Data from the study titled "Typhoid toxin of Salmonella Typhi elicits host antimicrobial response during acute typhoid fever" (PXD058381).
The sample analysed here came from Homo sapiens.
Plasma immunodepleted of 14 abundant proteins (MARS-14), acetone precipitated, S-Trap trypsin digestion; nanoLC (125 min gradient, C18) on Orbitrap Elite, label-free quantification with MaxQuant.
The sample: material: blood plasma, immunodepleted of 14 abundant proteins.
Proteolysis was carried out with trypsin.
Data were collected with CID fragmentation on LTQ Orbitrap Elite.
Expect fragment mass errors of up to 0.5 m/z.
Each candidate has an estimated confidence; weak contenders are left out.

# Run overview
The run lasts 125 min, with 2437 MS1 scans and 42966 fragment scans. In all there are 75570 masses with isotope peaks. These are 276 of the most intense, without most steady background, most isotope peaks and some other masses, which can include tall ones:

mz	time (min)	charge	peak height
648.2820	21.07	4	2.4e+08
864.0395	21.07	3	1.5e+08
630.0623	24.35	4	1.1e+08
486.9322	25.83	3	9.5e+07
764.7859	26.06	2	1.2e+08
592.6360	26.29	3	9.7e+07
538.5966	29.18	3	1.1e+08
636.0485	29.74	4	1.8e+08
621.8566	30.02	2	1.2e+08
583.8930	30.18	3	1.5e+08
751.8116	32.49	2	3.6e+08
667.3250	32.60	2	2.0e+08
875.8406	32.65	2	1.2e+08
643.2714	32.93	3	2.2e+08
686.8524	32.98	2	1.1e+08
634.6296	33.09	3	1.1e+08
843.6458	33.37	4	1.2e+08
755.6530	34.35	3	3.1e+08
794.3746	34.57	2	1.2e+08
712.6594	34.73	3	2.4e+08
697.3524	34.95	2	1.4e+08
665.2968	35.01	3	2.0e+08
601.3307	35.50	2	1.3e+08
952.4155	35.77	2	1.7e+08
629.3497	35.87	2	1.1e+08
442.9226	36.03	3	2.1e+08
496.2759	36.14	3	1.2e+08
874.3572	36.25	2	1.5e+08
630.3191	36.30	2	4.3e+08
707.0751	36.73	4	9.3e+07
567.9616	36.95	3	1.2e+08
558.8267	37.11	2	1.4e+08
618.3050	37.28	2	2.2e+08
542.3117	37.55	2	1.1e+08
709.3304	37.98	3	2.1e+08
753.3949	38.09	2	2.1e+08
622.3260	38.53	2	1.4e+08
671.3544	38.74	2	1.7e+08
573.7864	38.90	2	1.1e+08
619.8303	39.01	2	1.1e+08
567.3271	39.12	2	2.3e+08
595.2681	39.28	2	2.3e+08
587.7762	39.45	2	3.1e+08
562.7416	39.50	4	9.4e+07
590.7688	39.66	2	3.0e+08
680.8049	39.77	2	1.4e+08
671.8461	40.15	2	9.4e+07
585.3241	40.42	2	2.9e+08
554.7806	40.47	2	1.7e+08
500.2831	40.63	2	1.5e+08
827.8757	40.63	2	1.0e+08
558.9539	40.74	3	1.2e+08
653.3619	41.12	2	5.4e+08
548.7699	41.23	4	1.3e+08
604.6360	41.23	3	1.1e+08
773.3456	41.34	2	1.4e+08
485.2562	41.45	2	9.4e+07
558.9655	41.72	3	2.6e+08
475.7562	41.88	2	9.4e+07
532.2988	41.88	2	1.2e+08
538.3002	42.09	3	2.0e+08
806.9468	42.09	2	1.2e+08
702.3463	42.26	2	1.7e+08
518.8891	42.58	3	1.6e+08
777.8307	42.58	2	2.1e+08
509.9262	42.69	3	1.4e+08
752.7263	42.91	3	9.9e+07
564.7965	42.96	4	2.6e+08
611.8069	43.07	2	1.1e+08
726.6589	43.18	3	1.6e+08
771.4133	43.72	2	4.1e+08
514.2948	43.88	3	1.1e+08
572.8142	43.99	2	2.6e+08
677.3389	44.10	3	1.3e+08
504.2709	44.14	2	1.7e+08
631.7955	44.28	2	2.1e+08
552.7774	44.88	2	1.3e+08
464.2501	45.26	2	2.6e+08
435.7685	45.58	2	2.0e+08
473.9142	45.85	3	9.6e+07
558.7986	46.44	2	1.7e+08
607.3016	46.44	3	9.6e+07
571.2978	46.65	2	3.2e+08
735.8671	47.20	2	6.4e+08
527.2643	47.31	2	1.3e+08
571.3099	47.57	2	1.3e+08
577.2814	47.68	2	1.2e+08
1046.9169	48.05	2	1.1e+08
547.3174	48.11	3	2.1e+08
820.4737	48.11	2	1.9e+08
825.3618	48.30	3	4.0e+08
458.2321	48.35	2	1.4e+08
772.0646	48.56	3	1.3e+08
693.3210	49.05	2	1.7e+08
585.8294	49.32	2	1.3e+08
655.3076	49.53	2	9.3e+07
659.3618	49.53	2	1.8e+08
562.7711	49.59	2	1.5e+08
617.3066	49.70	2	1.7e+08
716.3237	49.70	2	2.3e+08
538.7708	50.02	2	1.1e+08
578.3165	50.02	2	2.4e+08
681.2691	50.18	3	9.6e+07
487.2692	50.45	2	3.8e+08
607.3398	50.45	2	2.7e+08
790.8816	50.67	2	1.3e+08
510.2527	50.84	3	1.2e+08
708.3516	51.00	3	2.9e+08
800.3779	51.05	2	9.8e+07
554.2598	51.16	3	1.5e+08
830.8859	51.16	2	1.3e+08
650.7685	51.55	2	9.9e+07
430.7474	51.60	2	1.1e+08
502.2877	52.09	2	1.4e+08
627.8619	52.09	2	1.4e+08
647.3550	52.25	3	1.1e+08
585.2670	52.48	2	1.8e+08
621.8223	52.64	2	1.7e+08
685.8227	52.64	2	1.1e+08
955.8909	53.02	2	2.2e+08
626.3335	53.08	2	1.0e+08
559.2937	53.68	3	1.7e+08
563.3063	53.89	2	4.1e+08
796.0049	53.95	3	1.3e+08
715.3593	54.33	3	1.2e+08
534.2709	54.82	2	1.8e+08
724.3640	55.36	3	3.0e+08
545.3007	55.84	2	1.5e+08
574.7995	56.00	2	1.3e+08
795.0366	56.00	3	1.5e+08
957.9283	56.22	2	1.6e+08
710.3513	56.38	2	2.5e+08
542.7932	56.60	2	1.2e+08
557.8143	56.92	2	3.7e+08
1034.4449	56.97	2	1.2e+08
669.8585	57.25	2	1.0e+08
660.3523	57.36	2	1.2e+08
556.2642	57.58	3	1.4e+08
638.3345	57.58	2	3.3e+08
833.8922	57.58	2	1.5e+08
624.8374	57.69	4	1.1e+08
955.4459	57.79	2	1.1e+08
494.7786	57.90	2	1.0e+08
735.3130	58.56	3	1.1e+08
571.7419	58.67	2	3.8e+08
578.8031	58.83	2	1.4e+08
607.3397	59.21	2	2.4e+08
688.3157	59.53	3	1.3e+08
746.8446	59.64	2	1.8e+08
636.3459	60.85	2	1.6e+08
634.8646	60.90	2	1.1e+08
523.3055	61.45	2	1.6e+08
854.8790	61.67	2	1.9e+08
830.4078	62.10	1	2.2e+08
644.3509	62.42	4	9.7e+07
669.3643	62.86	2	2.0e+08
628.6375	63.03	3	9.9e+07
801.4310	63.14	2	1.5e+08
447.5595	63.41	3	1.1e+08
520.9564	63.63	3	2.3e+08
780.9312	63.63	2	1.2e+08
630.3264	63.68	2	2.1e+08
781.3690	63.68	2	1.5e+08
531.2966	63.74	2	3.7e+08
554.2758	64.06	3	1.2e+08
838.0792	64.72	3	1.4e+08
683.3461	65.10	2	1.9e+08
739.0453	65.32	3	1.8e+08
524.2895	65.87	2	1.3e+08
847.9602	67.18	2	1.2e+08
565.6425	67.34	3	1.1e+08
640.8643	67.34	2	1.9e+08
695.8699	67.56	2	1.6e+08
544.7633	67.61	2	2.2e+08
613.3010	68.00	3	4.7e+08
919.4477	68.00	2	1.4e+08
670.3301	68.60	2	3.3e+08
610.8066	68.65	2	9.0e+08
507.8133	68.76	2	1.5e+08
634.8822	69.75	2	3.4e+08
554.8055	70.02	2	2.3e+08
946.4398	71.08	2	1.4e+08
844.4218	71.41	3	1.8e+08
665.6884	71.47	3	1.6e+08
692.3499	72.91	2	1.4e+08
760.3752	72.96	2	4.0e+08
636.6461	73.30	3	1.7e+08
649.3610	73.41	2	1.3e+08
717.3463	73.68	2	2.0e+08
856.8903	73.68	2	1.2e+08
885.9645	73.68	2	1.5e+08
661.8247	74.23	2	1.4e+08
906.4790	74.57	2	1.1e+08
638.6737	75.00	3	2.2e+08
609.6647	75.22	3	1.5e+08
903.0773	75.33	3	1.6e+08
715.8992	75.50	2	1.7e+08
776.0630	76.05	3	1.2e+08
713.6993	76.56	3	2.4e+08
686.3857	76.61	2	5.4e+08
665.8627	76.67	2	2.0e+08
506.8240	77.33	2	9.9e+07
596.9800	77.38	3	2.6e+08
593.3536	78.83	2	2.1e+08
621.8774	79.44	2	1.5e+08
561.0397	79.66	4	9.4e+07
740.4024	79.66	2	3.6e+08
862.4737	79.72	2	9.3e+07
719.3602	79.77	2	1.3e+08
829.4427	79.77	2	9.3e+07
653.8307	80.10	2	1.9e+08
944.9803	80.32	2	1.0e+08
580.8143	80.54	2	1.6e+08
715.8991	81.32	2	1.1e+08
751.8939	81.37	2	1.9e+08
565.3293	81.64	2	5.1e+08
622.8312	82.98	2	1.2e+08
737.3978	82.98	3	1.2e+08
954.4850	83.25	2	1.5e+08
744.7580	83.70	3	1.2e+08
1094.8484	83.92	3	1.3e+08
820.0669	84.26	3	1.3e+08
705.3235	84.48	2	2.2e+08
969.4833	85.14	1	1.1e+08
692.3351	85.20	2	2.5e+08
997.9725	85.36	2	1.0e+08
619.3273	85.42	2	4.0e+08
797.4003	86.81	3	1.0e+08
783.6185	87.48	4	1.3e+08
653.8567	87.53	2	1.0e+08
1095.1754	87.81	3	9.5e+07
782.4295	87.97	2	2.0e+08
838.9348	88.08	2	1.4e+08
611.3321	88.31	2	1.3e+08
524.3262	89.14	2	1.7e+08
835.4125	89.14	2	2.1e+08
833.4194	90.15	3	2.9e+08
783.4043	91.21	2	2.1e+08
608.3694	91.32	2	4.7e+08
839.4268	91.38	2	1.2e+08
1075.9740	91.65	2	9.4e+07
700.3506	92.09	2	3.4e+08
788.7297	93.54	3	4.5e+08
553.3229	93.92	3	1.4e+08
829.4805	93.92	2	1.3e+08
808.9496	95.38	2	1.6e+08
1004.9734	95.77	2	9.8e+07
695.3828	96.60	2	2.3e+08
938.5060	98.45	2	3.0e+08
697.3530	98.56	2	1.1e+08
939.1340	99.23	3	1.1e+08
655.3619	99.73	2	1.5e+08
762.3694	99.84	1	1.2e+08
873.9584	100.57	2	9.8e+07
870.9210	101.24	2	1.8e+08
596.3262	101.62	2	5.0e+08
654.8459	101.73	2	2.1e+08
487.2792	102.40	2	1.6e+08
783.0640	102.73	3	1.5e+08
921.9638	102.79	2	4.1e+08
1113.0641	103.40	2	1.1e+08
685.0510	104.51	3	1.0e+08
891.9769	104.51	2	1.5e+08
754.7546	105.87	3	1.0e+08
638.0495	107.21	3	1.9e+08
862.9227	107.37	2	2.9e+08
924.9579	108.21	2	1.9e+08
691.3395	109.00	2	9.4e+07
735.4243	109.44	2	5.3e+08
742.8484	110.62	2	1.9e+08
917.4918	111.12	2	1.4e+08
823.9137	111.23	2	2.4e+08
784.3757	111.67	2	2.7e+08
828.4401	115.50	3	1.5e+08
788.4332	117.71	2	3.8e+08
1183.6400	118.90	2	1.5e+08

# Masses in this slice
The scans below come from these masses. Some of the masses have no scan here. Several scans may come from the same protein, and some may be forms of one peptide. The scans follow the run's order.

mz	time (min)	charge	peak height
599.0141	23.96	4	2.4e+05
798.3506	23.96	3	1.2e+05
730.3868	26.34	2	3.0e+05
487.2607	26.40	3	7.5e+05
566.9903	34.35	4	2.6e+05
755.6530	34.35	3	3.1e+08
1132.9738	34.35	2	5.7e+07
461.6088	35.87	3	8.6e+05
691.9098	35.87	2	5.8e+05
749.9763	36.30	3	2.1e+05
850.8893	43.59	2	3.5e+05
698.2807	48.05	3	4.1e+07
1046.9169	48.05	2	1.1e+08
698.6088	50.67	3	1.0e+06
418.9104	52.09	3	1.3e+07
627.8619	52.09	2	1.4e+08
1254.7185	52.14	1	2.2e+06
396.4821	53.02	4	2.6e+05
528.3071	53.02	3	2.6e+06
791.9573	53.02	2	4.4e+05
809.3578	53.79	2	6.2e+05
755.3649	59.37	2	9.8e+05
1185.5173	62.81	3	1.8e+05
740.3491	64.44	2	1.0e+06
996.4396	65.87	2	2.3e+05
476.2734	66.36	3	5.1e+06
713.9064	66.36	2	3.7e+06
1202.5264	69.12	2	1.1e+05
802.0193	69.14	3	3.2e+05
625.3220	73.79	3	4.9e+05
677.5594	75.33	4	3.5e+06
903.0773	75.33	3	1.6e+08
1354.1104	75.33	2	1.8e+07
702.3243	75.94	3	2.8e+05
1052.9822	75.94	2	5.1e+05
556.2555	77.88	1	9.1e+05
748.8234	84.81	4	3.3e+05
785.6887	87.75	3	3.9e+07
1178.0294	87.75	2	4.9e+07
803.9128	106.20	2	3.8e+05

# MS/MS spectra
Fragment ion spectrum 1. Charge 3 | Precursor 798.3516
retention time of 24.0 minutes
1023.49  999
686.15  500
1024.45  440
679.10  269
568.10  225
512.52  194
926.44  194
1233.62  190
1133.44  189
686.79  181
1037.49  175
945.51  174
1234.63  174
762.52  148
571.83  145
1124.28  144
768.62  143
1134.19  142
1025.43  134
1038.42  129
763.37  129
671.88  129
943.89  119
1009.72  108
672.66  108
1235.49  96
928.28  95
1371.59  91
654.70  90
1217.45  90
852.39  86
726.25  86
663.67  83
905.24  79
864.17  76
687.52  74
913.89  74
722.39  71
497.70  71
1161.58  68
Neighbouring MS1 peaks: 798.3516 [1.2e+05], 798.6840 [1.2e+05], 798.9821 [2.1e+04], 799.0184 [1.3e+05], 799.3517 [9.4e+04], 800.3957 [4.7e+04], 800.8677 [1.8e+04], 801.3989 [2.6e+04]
Fragment assignments: 926.44 y8 | 1023.49 y9 +P | 512.52 y9++ | 679.10 y12++ +PVH | 1009.72 y18++ | 1133.44 y20++ +SC(cam) | 1037.49 b9 | 568.10 b10++ +P | 1233.62 b11 +V | 686.15 b12++ +H | 913.89 b17++ | 852.39 y7-NH3 | 571.83 y10-H2O++ | 1124.28 b20++ or y20-H2O++ | 1024.45 y9 iso1 | 1038.42 b9 iso1 | 1234.63 b11 iso1
Sequence: KSC(cam)ESNSPFPVHPGTAEC(cam)C(cam)TK
Match probability: 0.99
Source protein: Vitamin D-binding protein (GC, P02774)

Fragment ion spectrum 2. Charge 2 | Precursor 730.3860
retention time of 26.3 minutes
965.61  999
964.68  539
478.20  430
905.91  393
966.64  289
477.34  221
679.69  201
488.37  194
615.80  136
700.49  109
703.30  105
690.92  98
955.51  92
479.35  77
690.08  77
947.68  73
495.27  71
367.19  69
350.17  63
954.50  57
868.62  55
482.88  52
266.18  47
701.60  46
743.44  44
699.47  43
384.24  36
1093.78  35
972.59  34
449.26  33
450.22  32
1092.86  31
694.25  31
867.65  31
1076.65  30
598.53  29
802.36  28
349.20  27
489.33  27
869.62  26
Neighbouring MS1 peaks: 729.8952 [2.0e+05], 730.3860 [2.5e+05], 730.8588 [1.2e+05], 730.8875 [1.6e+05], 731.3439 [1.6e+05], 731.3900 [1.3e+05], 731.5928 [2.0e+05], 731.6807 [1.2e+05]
Fragment assignments: 488.37 y4 | 700.49 y6 +PN(deam) | 868.62 y8 +PA | 965.61 y9 +P | 1093.78 y10 +Q | 615.80 y11++ +H | 367.19 b3 +QTH | 495.27 b4 +Q | 972.59 b9 | 384.24 y3-NH3 | 947.68 y9-H2O | 1076.65 y10-NH3 | 349.20 b3-H2O | 350.17 b3-NH3 | 477.34 b4-H2O | 478.20 b4-NH3 | 743.44 b7-NH3 | 954.50 b9-H2O | 955.51 b9-NH3 | 479.35 b4-NH3 iso1 | 489.33 y4 iso1 | 701.60 y6 iso1 | 869.62 y8 iso1 | 966.64 y9 iso1
Sequence: QTHQPPAPN(deam)SLIR
Match probability: 0.99
Source protein: Complement C1q subcomponent subunit C (C1QC, P02747)

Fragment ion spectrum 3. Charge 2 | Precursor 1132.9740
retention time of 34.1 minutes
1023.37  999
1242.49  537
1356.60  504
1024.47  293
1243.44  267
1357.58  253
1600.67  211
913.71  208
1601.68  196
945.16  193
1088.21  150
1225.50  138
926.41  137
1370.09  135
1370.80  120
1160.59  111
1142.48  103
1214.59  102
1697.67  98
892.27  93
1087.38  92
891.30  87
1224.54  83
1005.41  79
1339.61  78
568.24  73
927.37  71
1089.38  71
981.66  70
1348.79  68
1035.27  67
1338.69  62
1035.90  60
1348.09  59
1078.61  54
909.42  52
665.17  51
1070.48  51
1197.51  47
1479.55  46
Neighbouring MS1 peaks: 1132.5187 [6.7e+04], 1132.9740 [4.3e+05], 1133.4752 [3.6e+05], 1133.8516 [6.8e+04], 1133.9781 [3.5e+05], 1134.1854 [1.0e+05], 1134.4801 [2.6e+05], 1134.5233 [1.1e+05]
Fragment assignments: 568.24 y4 | 926.41 y8 | 1023.37 y9 +P | 1160.59 y10 +H | 1356.60 y12 +PV | 1600.67 y14 +PF | 945.16 y17++ +SNS | 665.17 b6 | 1242.49 b11 | 1697.67 b16 | 1005.41 y9-H2O | 1142.48 y10-H2O | 1338.69 y12-H2O | 891.30 b8-H2O | 892.27 b8-NH3 | 1087.38 b10-H2O | 1224.54 b11-H2O | 1225.50 b11-NH3 | 1479.55 b14-H2O | 1214.59 a11 | 927.37 y8 iso1 | 1024.47 y9 iso1 | 1243.44 b11 iso1 | 1357.58 y12 iso1 | 1601.68 y14 iso1
Sequence: SC(cam)ESNSPFPVHPGTAEC(cam)C(cam)TK
Match probability: 0.90
Source protein: Vitamin D-binding protein (GC, P02774)

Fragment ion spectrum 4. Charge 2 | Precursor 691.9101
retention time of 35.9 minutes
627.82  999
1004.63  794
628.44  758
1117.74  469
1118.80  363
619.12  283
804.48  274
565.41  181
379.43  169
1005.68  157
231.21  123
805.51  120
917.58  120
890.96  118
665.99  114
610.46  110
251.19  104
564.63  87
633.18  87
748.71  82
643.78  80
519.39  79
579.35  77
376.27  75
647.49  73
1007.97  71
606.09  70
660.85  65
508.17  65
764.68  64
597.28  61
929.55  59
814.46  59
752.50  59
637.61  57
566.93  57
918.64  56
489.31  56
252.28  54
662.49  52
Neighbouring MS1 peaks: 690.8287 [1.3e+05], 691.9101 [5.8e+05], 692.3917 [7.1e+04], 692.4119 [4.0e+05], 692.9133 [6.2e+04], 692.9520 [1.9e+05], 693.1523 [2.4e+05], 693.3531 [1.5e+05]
Fragment assignments: 376.27 y3 +SNR | 489.31 y4 +L | 804.48 y7 +LTT | 917.58 y8 +L | 1004.63 y9 +S | 1117.74 y10 +L | 627.82 y11++ +H | 379.43 b3 +KHL | 579.35 b5 +SL | 619.12 y11-H2O++ | 805.51 y7 iso1 | 918.64 y8 iso1 | 1005.68 y9 iso1 | 1118.80 y10 iso1
Sequence: KHLSLLTTLSNR
Match probability: 0.99
Source protein: Vitamin D-binding protein (GC, P02774)

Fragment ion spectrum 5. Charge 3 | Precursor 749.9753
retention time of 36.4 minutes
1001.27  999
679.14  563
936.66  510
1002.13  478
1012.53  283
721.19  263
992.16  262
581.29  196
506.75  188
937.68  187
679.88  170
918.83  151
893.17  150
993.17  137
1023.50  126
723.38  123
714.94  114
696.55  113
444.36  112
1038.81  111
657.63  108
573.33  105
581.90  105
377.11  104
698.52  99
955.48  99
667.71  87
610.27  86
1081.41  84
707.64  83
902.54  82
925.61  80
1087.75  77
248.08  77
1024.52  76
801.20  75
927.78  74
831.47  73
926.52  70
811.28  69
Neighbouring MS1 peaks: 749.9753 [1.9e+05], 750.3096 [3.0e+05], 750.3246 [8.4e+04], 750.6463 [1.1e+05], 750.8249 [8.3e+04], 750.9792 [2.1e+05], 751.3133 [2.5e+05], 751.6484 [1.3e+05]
Fragment assignments: 1023.50 y9 | 679.14 y12++ +PVH | 801.20 y14++ +PF | 893.17 y16++ +N(-nh3)S | 936.66 y17++ +S | 1081.41 y19++ +C(cam)E | 721.19 y19+++ | 377.11 b3 +SC(cam)E | 992.16 b18-H2O++ or y18-H2O++ | 1001.27 y18++ or b18++ | 1024.52 y9 iso1
Sequence: SC(cam)ESN(-nh3)SPFPVHPGTAEC(cam)C(cam)TK
Match probability: 0.40
Other possibilities: other (0.60)
Source protein: Vitamin D-binding protein (GC, P02774), if the peptide is right

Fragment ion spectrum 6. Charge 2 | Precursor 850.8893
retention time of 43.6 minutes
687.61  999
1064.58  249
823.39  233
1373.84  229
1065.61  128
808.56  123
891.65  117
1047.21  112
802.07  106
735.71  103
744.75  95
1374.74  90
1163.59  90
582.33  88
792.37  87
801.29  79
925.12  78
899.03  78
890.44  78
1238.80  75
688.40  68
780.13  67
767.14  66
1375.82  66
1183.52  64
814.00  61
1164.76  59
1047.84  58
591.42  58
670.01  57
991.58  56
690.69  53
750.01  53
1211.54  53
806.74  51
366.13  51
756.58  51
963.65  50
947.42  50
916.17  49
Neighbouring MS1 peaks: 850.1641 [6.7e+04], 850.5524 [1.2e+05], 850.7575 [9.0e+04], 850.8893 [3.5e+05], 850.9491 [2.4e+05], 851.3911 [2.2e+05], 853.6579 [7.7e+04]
Fragment assignments: 792.37 y7 | 1064.58 y10 +GQS | 1065.61 y10 iso1
Sequence: (fo)-HSQAGQGQSEGSRTSR
Match probability: 0.30
Other possibilities: other (0.70)
Source protein: Filaggrin (FLG, P20930), a common contaminant, if the peptide is right

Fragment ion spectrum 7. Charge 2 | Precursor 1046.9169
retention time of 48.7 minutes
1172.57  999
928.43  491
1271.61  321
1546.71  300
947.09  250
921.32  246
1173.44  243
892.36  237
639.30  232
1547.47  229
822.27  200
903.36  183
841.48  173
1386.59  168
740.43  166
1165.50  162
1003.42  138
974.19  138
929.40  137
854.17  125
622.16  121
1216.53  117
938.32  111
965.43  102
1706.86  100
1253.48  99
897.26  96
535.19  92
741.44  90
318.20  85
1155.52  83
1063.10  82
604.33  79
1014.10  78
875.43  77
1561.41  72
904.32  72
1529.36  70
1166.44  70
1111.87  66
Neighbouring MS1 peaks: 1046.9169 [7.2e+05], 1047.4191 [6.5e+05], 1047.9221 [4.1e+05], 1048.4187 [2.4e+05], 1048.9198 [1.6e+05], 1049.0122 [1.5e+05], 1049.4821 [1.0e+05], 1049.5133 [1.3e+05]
Fragment assignments: 639.30 y5 | 740.43 y6 +T | 841.48 y7 +T | 928.43 y8 +S | 1172.57 y10 +ED | 1271.61 y11 +V | 1386.59 y12 +D | 1546.71 y13 +C(cam) | 1706.86 y14 +C(cam) | 854.17 y14++ | 947.09 y16++ +GE | 1003.42 y17++ +L | 822.27 b7 | 921.32 b8 +V | 1165.50 b10 +ED | 1155.52 y10-NH3 | 903.36 b8-H2O | 741.44 y6 iso1 | 904.32 b8-H2O iso1 | 929.40 y8 iso1 | 1166.44 b10 iso1 | 1173.44 y10 iso1
Sequence: SLGEC(cam)C(cam)DVEDSTTC(cam)FNAK
Match probability: 0.99
Source protein: Vitamin D-binding protein (GC, P02774)

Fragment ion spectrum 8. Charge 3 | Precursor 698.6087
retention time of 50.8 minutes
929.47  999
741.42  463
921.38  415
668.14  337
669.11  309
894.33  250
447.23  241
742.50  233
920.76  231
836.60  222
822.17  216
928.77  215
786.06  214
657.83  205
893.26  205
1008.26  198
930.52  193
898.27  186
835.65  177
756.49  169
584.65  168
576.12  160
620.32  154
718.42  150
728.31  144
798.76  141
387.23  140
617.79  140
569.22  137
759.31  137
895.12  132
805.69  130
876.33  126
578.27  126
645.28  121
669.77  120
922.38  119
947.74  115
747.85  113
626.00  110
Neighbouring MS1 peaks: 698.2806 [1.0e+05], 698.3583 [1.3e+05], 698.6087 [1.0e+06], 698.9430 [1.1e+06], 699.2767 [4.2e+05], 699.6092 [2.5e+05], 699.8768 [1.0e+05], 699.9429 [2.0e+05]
Fragment assignments: 741.42 y6 | 929.47 y8 +ST | 947.74 y16++ | 387.23 b4 | 822.17 b7 +C(cam)C(cam)D | 921.38 b8 +V | 668.14 b12-H2O++ | 742.50 y6 iso1 | 922.38 b8 iso1 | 930.52 y8 iso1
Sequence: SLGEC(cam)C(cam)DVEDSTTC(cam)FN(deam)AK
Match probability: 0.55
Other possibilities: other (0.45)
Source protein: Vitamin D-binding protein (GC, P02774), if the peptide is right

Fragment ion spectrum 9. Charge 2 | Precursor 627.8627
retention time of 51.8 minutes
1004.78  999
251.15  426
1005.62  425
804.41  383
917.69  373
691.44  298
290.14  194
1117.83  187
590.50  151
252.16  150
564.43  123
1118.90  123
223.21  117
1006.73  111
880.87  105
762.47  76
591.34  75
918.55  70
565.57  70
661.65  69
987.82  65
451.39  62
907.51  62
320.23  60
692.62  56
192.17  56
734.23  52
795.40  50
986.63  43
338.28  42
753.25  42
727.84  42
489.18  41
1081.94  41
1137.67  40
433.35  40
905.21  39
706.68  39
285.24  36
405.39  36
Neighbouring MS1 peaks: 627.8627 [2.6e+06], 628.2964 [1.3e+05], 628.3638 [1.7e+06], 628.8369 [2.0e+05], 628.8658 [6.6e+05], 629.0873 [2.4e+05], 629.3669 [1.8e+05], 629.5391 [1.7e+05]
Against scan 4, this peptide measures about 128.09 Da lighter. The peaks in common include scan 4's y7, y8, y9 and y10. Shifted by that mass: that scan's b3 to 251.15 (b2 here), b5 to 451.39 (b4 here).
Fragment assignments: 590.50 y5 | 691.44 y6 +T | 804.41 y7 +L | 917.69 y8 +L | 1004.78 y9 +S | 1117.83 y10 +L | 251.15 b2 +HL | 338.28 b3 +S | 451.39 b4 +L | 564.43 b5 +L | 986.63 y9-H2O | 320.23 b3-H2O | 433.35 b4-H2O | 223.21 a2 | 591.34 y5 iso1 | 692.62 y6 iso1 | 918.55 y8 iso1 | 1005.62 y9 iso1 | 1118.90 y10 iso1
Sequence: HLSLLTTLSNR
Match probability: 0.99
Source protein: Vitamin D-binding protein (GC, P02774)

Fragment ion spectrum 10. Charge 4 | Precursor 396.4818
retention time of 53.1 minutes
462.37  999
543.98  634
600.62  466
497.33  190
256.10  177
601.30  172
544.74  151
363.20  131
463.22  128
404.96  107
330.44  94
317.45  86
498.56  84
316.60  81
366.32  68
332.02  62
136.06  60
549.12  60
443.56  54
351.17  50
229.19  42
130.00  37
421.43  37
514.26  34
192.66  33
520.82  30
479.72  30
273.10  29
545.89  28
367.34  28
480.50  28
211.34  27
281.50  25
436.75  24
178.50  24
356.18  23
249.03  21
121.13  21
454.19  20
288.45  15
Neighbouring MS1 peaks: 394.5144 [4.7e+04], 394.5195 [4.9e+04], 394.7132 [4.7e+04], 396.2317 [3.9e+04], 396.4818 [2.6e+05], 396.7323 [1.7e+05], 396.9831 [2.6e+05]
Fragment assignments: 404.96 y7++ | 462.37 y8++ +D | 543.98 y9++ +Y | 363.20 y9+++ | 600.62 y10++ +L | 256.10 b2 +RV | 497.33 b4 +QL | 366.32 b3-H2O | 356.18 a3 | 136.06 immonium Y
Sequence: RVQLYDLGLQIHK
Match probability: 0.98
Source protein: Lipopolysaccharide-binding protein (LBP, P18428)

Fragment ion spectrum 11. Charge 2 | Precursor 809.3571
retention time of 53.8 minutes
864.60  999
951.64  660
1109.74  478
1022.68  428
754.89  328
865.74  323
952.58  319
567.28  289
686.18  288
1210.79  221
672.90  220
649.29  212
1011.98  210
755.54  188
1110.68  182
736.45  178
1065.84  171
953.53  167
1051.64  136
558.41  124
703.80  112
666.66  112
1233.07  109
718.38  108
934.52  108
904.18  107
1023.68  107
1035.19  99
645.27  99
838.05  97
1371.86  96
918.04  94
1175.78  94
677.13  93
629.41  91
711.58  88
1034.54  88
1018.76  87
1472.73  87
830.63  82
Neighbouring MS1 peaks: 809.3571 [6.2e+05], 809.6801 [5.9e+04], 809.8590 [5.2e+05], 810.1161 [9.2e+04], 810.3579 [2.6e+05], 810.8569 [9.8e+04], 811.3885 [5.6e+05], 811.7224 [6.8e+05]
Fragment assignments: 666.66 y5 | 864.60 y7 +PT | 951.64 y8 +S | 1022.68 y9 +A | 1109.74 y10 +S | 1210.79 y11 +T | 686.18 y12++ +C(cam) | 1051.64 b10 | 677.13 y12-H2O++ | 649.29 b6-H2O | 736.45 b7-H2O | 934.52 b9-H2O | 865.74 y7 iso1 | 1023.68 y9 iso1 | 1110.68 y10 iso1
Sequence: SC(cam)C(cam)TSASPTVC(cam)FLK
Match probability: 0.99
Source protein: Vitamin D-binding protein (GC, P02774)

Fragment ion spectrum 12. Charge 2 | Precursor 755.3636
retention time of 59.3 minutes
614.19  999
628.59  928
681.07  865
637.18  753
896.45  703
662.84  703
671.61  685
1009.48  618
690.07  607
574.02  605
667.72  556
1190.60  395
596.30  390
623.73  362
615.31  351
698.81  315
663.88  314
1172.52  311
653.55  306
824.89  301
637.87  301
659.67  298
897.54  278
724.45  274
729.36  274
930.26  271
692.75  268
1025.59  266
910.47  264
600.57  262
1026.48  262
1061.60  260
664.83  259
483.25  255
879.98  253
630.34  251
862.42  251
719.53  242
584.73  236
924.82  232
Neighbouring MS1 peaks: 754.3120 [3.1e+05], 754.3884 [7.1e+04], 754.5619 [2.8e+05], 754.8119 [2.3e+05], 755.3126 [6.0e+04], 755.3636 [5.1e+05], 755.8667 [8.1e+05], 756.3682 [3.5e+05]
Fragment assignments: 896.45 y8 | 1009.48 y9 +L | 574.02 y10++ +H | 614.19 b5 | 1190.60 b10 | 483.25 b4-H2O | 596.30 b5-H2O | 910.47 b8-H2O | 1025.59 b9-H2O | 1172.52 b10-H2O | 615.31 b5 iso1 | 897.54 y8 iso1
Sequence: EFSHLGKEDFTSL
Match probability: 0.99
Source protein: Vitamin D-binding protein (GC, P02774)

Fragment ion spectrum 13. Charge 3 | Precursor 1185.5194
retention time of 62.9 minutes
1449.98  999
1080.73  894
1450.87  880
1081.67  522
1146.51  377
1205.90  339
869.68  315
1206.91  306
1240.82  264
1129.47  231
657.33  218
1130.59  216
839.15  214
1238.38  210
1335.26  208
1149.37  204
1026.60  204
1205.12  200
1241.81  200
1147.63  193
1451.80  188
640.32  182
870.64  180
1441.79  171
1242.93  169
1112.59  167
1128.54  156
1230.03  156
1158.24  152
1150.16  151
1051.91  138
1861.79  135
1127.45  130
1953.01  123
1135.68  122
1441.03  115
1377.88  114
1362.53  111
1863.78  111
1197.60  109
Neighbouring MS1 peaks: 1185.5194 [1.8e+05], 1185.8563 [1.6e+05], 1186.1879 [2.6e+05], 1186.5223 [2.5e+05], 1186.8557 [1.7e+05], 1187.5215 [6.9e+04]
Fragment assignments: 869.68 y9 | 1080.73 y11 +PN | 1240.82 y12 +C(cam) | 1377.88 y13 +H | 839.15 y17++ | 1205.12 y24++ | 1449.98 y28++ | 657.33 b5 | 1146.51 b9 | 1158.24 b21++ | 1238.38 b22++ +C(cam) | 640.32 b5-NH3 | 1128.54 b9-H2O | 1129.47 b9-NH3 | 1861.79 b16-NH3 | 1051.91 b29+++ or b19-H2O++ | 870.64 y9 iso1 | 1081.67 y11 iso1 | 1147.63 b9 iso1 | 1241.81 y12 iso1
Sequence: QC(cam)RPN(deam)GMWDGETAVC(cam)DNGAGHC(cam)PNPGISLGAVR
Match probability: 0.30
Other possibilities: QC(cam)RPNGMWDGETAVC(cam)DN(deam)GAGHC(cam)PNPGISLGAVR (0.20); other (0.50)
Too few site-determining ions to place the modification firmly.
Source protein: Complement C2 (C2, P06681), if the peptide is right

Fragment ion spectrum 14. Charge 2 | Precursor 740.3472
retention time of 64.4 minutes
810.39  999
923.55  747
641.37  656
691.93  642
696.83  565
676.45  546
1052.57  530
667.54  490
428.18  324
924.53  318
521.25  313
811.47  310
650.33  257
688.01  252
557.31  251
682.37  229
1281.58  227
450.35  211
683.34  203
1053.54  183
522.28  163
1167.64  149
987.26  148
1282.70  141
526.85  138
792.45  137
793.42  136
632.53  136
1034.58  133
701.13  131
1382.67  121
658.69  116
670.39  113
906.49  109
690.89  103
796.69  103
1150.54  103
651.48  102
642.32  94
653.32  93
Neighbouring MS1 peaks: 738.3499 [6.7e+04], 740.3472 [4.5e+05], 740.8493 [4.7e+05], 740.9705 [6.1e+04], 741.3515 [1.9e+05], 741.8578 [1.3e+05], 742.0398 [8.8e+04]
Fragment assignments: 450.35 y3 +FRK | 521.25 y4 +A | 650.33 y5 +E | 810.39 y6 +C(cam) | 923.55 y7 +I | 1052.57 y8 +E | 526.85 y8++ | 1167.64 y9 +D | 1281.58 y10 +N | 641.37 y10++ | 1382.67 y11 +T | 691.93 y11++ | 428.18 b4 | 557.31 b5 +E | 670.39 b6 +I | 667.54 b11++ | 792.45 y6-H2O | 906.49 y7-NH3 | 1034.58 y8-H2O | 1150.54 y9-NH3 | 653.32 b6-NH3 | 651.48 y5 iso1 | 811.47 y6 iso1 | 924.53 y7 iso1 | 1053.54 y8 iso1 | 1282.70 y10 iso1
Sequence: PTNDEIC(cam)EAFRK
Match probability: 0.99
Source protein: Vitamin D-binding protein (GC, P02774)

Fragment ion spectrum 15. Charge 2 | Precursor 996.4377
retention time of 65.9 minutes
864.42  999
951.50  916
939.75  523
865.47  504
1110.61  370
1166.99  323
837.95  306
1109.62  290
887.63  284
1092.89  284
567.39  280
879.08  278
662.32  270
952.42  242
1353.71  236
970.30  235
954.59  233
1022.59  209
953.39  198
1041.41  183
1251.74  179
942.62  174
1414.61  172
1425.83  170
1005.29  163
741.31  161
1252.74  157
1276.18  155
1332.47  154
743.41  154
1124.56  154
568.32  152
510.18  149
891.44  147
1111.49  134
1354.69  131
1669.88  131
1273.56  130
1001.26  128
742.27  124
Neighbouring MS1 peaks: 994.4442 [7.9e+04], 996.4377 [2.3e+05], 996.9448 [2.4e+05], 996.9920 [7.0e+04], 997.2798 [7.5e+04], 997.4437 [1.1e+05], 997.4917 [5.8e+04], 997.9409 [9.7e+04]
Relative to scan 11, this peptide measures about 374.16 Da heavier. Shared peaks include that scan's y7, y8, y9 and y10.
Fragment assignments: 567.39 y4 | 864.42 y7 +PTV | 951.50 y8 +S | 1022.59 y9 +A | 1109.62 y10 +S | 837.95 y15++ | 887.63 y16++ +V | 970.30 b9 | 1041.41 b10 +A | 1353.71 y12-NH3 | 865.47 y7 iso1 | 1354.69 y12-NH3 iso1
Sequence: SMVGSC(cam)C(cam)TSASPTVC(cam)FLK
Match probability: 0.90
Source protein: Vitamin D-binding protein (GC, P02774)

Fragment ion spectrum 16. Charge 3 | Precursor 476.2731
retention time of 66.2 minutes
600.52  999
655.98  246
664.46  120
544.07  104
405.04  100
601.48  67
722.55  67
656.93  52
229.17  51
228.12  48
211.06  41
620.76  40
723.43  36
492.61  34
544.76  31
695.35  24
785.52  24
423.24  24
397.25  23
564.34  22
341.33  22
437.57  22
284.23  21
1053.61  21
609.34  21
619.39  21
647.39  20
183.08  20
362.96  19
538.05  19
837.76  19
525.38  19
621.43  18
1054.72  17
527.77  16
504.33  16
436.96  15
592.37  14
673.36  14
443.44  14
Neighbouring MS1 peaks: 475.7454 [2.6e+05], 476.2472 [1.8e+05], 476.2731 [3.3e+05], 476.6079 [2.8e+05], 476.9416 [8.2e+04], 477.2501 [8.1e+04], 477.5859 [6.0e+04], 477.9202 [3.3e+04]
Against scan 10, the neutral mass is about 156.10 Da lighter. Recurring here: scan 10's y7++, y9++ and y10++. Shifted by that mass: scan 10's b4 to 341.33 (b3 here).
Fragment assignments: 284.23 y2 +HK | 397.25 y3 +I | 695.35 y6 +GLQ | 405.04 y7++ +L | 544.07 y9++ +YD | 600.52 y10++ +L | 664.46 y11++ +Q | 228.12 b2 +VQ | 341.33 b3 +L | 619.39 b5 +YD | 211.06 b2-NH3
Sequence: VQLYDLGLQIHK
Match probability: 0.99
Source protein: Lipopolysaccharide-binding protein (LBP, P18428)

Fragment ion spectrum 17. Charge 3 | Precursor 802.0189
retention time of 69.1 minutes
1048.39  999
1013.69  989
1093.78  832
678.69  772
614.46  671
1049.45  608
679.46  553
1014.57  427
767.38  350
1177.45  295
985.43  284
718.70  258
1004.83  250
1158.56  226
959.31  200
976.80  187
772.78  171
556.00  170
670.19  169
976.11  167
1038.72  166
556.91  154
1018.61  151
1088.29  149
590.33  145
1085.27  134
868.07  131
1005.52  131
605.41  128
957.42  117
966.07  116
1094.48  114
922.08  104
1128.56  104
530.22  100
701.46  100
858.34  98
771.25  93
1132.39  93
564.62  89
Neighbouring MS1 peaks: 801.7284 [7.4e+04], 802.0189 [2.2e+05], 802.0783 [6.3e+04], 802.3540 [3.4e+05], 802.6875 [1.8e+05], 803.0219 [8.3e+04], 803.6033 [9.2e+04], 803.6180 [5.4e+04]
Fragment assignments: 1048.39 y9 | 1177.45 y10 +E | 767.38 b6 | 1128.56 b9 +PTY | 614.46 b10++ +V | 678.69 b11++ +E | 1013.69 b17++ | 1093.78 b18++ +C(cam) | 605.41 b10-H2O++ | 1049.45 y9 iso1
Sequence: HQPQEFPTYVEPTNDEIC(cam)EA
Match probability: 0.90
Source protein: Vitamin D-binding protein (GC, P02774)

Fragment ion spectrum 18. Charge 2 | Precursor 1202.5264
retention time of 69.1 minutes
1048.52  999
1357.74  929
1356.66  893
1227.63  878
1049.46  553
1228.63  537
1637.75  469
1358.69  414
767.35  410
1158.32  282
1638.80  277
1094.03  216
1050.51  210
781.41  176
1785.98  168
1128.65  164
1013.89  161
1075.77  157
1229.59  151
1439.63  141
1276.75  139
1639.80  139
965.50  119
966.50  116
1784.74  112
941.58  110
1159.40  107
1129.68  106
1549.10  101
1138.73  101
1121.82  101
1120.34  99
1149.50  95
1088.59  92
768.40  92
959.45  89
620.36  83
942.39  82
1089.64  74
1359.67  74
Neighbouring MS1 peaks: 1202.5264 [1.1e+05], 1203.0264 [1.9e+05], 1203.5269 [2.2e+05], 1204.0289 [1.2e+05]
The same neutral mass as scan 17, at another charge and at about the same time. Recurring here: scan 17's b6, b9 and y9.
Fragment assignments: 1048.52 y9 | 1276.75 y11 +VE | 1439.63 y12 +Y | 1637.75 y14 +PT | 1784.74 y15 +F | 620.36 b5 | 767.35 b6 +F | 965.50 b8 +PT | 1128.65 b9 +Y | 1227.63 b10 +V | 1356.66 b11 +E | 1158.32 b19++ | 768.40 b6 iso1 | 1049.46 y9 iso1 | 1129.68 b9 iso1 | 1228.63 b10 iso1 | 1357.74 b11 iso1 | 1638.80 y14 iso1
Sequence: HQPQEFPTYVEPTNDEIC(cam)EA
Match probability: 0.90
Source protein: Vitamin D-binding protein (GC, P02774)

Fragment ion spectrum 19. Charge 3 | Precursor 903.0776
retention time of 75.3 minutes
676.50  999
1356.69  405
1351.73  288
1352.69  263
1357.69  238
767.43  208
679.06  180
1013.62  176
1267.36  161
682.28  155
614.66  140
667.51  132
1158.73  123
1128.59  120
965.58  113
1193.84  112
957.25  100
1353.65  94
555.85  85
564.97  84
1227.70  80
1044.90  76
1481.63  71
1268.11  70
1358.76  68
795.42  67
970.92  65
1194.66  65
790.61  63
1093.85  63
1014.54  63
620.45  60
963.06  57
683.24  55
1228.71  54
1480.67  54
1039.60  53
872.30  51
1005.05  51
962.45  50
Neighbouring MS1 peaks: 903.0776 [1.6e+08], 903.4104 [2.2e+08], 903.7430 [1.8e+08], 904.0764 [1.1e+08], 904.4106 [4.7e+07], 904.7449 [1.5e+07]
Against scan 18, this peptide measures about 303.17 Da heavier. The peaks in common include scan 18's b5, b6, b8, b9, b10 and b11. Shifted by that mass: that scan's y9 to 1351.73 (y11 here).
Fragment assignments: 682.28 y5 | 795.42 y6 +I | 1039.60 y8 +DE | 1351.73 y11 +PTN | 676.50 y11++ | 1480.67 y12 +E | 790.61 y13++ +V | 872.30 y14++ +Y | 970.92 y16++ +PT | 1044.90 y17++ +F | 620.45 b5 | 767.43 b6 +F | 965.58 b8 +PT | 1128.59 b9 +Y | 564.97 b9++ | 1227.70 b10 +V | 614.66 b10++ | 1356.69 b11 +E | 679.06 b11++ | 957.25 b16++ | 1013.62 b17++ +I | 1093.85 b18++ +C(cam) | 1193.84 b20++ +EA | 1267.36 b21++ +F | 667.51 y11-H2O++ | 683.24 y5 iso1 | 1228.71 b10 iso1 | 1352.69 y11 iso1 | 1357.69 b11 iso1
Sequence: HQPQEFPTYVEPTNDEIC(cam)EAFR
Match probability: 0.99
Source protein: Vitamin D-binding protein (GC, P02774)

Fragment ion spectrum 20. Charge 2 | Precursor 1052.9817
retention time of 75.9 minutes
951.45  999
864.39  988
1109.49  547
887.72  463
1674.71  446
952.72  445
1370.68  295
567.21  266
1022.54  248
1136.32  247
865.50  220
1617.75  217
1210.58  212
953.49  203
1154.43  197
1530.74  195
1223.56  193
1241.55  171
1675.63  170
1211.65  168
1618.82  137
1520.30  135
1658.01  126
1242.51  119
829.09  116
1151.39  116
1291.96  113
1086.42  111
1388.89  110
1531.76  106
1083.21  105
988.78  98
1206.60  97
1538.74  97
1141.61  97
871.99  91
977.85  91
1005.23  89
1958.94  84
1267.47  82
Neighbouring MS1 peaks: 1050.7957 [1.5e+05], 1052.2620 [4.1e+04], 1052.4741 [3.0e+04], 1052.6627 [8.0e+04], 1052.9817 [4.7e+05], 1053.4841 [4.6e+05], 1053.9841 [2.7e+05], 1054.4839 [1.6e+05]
Compared with scan 15, this peptide measures about 113.09 Da heavier. Recurring here: that scan's y4, y7, y8, y9, y10 and y16++. Shifted by that mass: that scan's b9 to 1083.21 (b10 here), b10 to 1154.43 (b11 here).
Fragment assignments: 567.21 y4 | 864.39 y7 +PTV | 951.45 y8 +S | 1022.54 y9 +A | 1109.49 y10 +S | 1210.58 y11 +T | 1370.68 y12 +C(cam) | 1530.74 y13 +C(cam) | 1617.75 y14 +S | 1674.71 y15 +G | 887.72 y16++ +V | 952.72 y17++ +M | 1083.21 b10 | 1154.43 b11 +A | 1241.55 b12 +S | 1538.74 b15 +PTV | 1958.94 b18 +C(cam)FL | 829.09 y15-H2O++ | 1136.32 b11-H2O | 1223.56 b12-H2O | 865.50 y7 iso1 | 1211.65 y11 iso1 | 1242.51 b12 iso1 | 1531.76 y13 iso1 | 1618.82 y14 iso1 | 1675.63 y15 iso1
Sequence: LSMVGSC(cam)C(cam)TSASPTVC(cam)FLK
Match probability: 0.99
Source protein: Vitamin D-binding protein (GC, P02774)

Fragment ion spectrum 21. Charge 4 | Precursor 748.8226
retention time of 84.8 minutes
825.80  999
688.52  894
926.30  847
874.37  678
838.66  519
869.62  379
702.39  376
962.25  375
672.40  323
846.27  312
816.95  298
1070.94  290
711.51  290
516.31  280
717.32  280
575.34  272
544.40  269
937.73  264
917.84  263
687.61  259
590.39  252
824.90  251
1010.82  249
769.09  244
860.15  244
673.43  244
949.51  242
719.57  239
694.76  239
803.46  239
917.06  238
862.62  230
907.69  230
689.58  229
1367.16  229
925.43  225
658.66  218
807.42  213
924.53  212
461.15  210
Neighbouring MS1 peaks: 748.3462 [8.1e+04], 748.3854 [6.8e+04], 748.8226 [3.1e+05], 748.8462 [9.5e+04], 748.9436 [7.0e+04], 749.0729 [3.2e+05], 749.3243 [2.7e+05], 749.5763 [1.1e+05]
Fragment assignments: 575.34 y5 | 688.52 y6 +I | 590.39 y10++ | 926.30 y16++ | 907.69 b16++ | 1367.16 b24++ | 860.15 y15-H2O++ | 917.06 y16-H2O++ | 825.80 b15++ or y14++ | 689.58 y6 iso1
Sequence: SDFASNC(cam)C(cam)SINSPPLYC(cam)DSEIDAELK
Match probability: 0.60
Other possibilities: other (0.40)
Source protein: Vitamin D-binding protein (GC, P02774), if the peptide is right

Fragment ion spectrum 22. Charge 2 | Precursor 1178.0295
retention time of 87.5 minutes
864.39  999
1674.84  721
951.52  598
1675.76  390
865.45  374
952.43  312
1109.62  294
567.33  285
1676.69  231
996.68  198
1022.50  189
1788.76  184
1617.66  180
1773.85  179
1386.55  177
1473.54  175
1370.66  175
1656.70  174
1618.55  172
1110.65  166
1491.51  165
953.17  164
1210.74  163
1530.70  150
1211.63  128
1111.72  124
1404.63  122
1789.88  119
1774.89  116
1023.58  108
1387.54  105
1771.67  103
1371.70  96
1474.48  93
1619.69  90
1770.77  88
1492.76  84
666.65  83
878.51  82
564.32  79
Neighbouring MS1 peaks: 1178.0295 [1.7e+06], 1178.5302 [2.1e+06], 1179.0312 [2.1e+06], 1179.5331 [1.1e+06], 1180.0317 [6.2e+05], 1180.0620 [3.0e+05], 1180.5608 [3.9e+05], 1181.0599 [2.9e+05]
Against scan 20, the neutral mass is about 250.10 Da heavier. The peaks in common include that scan's y9, y10, y11, y12, y13, y14, y15 and y17++. Shifted by that mass: scan 20's b11 to 1404.63 (b13 here), b12 to 1491.51 (b14 here), b15 to 1788.76 (b17 here).
Fragment assignments: 567.33 y4 | 864.39 y7 +PTV | 951.52 y8 +S | 1022.50 y9 +A | 1109.62 y10 +S | 1210.74 y11 +T | 1370.66 y12 +C(cam) | 1530.70 y13 +C(cam) | 1617.66 y14 +S | 1674.84 y15 +G | 1773.85 y16 +V | 953.17 y17++ +M | 996.68 y18++ +S | 1404.63 b13 | 1491.51 b14 +S | 1788.76 b17 +PTV | 1656.70 y15-H2O | 878.51 y16-H2O++ | 564.32 b5-H2O | 1386.55 b13-H2O | 1473.54 b14-H2O | 1770.77 b17-H2O | 865.45 y7 iso1 | 952.43 y8 iso1 | 1023.58 y9 iso1 | 1110.65 y10 iso1 | 1211.63 y11 iso1 | 1371.70 y12 iso1 | 1387.54 b13-H2O iso1 | 1474.48 b14-H2O iso1 | 1618.55 y14 iso1 | 1675.76 y15 iso1 | 1771.67 b17-H2O iso1 | 1774.89 y16 iso1 | 1789.88 b17 iso1
Sequence: SYLSMVGSC(cam)C(cam)TSASPTVC(cam)FLK
Match probability: 0.99
Source protein: Vitamin D-binding protein (GC, P02774)

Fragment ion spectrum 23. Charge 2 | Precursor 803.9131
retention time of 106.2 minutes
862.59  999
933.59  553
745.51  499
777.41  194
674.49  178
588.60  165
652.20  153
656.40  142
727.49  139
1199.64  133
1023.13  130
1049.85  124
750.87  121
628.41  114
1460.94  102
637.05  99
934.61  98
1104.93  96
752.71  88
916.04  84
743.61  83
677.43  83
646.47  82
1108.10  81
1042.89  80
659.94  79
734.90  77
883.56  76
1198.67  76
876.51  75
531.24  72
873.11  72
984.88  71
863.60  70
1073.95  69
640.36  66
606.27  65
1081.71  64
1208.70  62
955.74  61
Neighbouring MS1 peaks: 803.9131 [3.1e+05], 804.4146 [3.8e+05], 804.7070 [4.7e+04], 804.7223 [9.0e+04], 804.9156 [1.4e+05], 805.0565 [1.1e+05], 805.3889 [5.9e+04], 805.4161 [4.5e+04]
Fragment assignments: 862.59 y8 | 933.59 y9 +A | 674.49 b6 | 745.51 b7 +A | 955.74 b9 +PL | 1198.67 b12 +SGV | 1460.94 b14 +DF | 656.40 b6-H2O | 727.49 b7-H2O | 1081.71 b11-H2O | 646.47 a6 | 863.60 y8 iso1 | 934.61 y9 iso1
Sequence: VTLTC(cam)VAPLSGVDFQ
Match probability: 0.90
Source protein: Alpha-1B-glycoprotein (A1BG, P04217)

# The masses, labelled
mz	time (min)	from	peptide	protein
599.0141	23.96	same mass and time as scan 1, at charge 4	KSC(cam)ESNSPFPVHPGTAEC(cam)C(cam)TK	GC
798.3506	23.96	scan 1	KSC(cam)ESNSPFPVHPGTAEC(cam)C(cam)TK	GC
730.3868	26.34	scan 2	QTHQPPAPN(deam)SLIR	C1QC
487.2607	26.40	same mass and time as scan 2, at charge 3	QTHQPPAPN(deam)SLIR	C1QC
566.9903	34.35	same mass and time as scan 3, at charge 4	SC(cam)ESNSPFPVHPGTAEC(cam)C(cam)TK	GC
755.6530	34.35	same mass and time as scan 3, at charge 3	SC(cam)ESNSPFPVHPGTAEC(cam)C(cam)TK	GC
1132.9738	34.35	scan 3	SC(cam)ESNSPFPVHPGTAEC(cam)C(cam)TK	GC
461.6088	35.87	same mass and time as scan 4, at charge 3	KHLSLLTTLSNR	GC
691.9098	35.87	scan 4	KHLSLLTTLSNR	GC
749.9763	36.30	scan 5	SC(cam)ESN(-nh3)SPFPVHPGTAEC(cam)C(cam)TK (only a guess)	GC, if the peptide is right
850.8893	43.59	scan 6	(fo)-HSQAGQGQSEGSRTSR (only a guess)	FLG, a contaminant, if the peptide is right
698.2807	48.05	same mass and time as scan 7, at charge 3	SLGEC(cam)C(cam)DVEDSTTC(cam)FNAK	GC
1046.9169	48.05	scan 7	SLGEC(cam)C(cam)DVEDSTTC(cam)FNAK	GC
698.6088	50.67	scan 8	SLGEC(cam)C(cam)DVEDSTTC(cam)FN(deam)AK (uncertain)	GC, if the peptide is right
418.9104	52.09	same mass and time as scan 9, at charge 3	HLSLLTTLSNR	GC
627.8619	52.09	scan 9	HLSLLTTLSNR	GC
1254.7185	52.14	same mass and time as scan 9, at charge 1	HLSLLTTLSNR	GC
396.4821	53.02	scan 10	RVQLYDLGLQIHK	LBP
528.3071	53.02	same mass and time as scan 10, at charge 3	RVQLYDLGLQIHK	LBP
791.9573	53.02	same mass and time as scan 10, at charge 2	RVQLYDLGLQIHK	LBP
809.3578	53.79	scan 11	SC(cam)C(cam)TSASPTVC(cam)FLK	GC
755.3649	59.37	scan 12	EFSHLGKEDFTSL	GC
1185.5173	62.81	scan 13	QC(cam)RPN(deam)GMWDGETAVC(cam)DNGAGHC(cam)PNPGISLGAVR (only a guess)	C2, if the peptide is right
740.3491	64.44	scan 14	PTNDEIC(cam)EAFRK	GC
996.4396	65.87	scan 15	SMVGSC(cam)C(cam)TSASPTVC(cam)FLK	GC
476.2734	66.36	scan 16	VQLYDLGLQIHK	LBP
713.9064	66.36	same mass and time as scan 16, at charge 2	VQLYDLGLQIHK	LBP
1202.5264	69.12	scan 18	HQPQEFPTYVEPTNDEIC(cam)EA	GC
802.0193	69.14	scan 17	HQPQEFPTYVEPTNDEIC(cam)EA	GC
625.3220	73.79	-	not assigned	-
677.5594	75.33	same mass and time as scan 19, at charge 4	HQPQEFPTYVEPTNDEIC(cam)EAFR	GC
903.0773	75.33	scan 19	HQPQEFPTYVEPTNDEIC(cam)EAFR	GC
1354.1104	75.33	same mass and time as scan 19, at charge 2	HQPQEFPTYVEPTNDEIC(cam)EAFR	GC
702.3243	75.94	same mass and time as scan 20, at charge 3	LSMVGSC(cam)C(cam)TSASPTVC(cam)FLK	GC
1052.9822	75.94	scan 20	LSMVGSC(cam)C(cam)TSASPTVC(cam)FLK	GC
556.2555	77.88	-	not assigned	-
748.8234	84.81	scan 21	SDFASNC(cam)C(cam)SINSPPLYC(cam)DSEIDAELK (uncertain)	GC, if the peptide is right
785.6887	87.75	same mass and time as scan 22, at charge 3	SYLSMVGSC(cam)C(cam)TSASPTVC(cam)FLK	GC
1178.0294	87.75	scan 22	SYLSMVGSC(cam)C(cam)TSASPTVC(cam)FLK	GC
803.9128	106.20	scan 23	VTLTC(cam)VAPLSGVDFQ	A1BG

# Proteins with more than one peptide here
- Scans 1, 3, 4, 7, 9, 11, 12, 14, 15, 17, 18, 19, 20 and 22: 13 peptides of Vitamin D-binding protein (GC, P02774). These scans cover residues 31-43, 94-114, 128-150, 181-201, 207-218 and 371-388 of its 474 residues. Scans 5, 8 and 21 may belong here too.
- Scans 10 and 16: 2 peptides of Lipopolysaccharide-binding protein (LBP, P18428). These scans cover residues 455-467 of its 481 residues.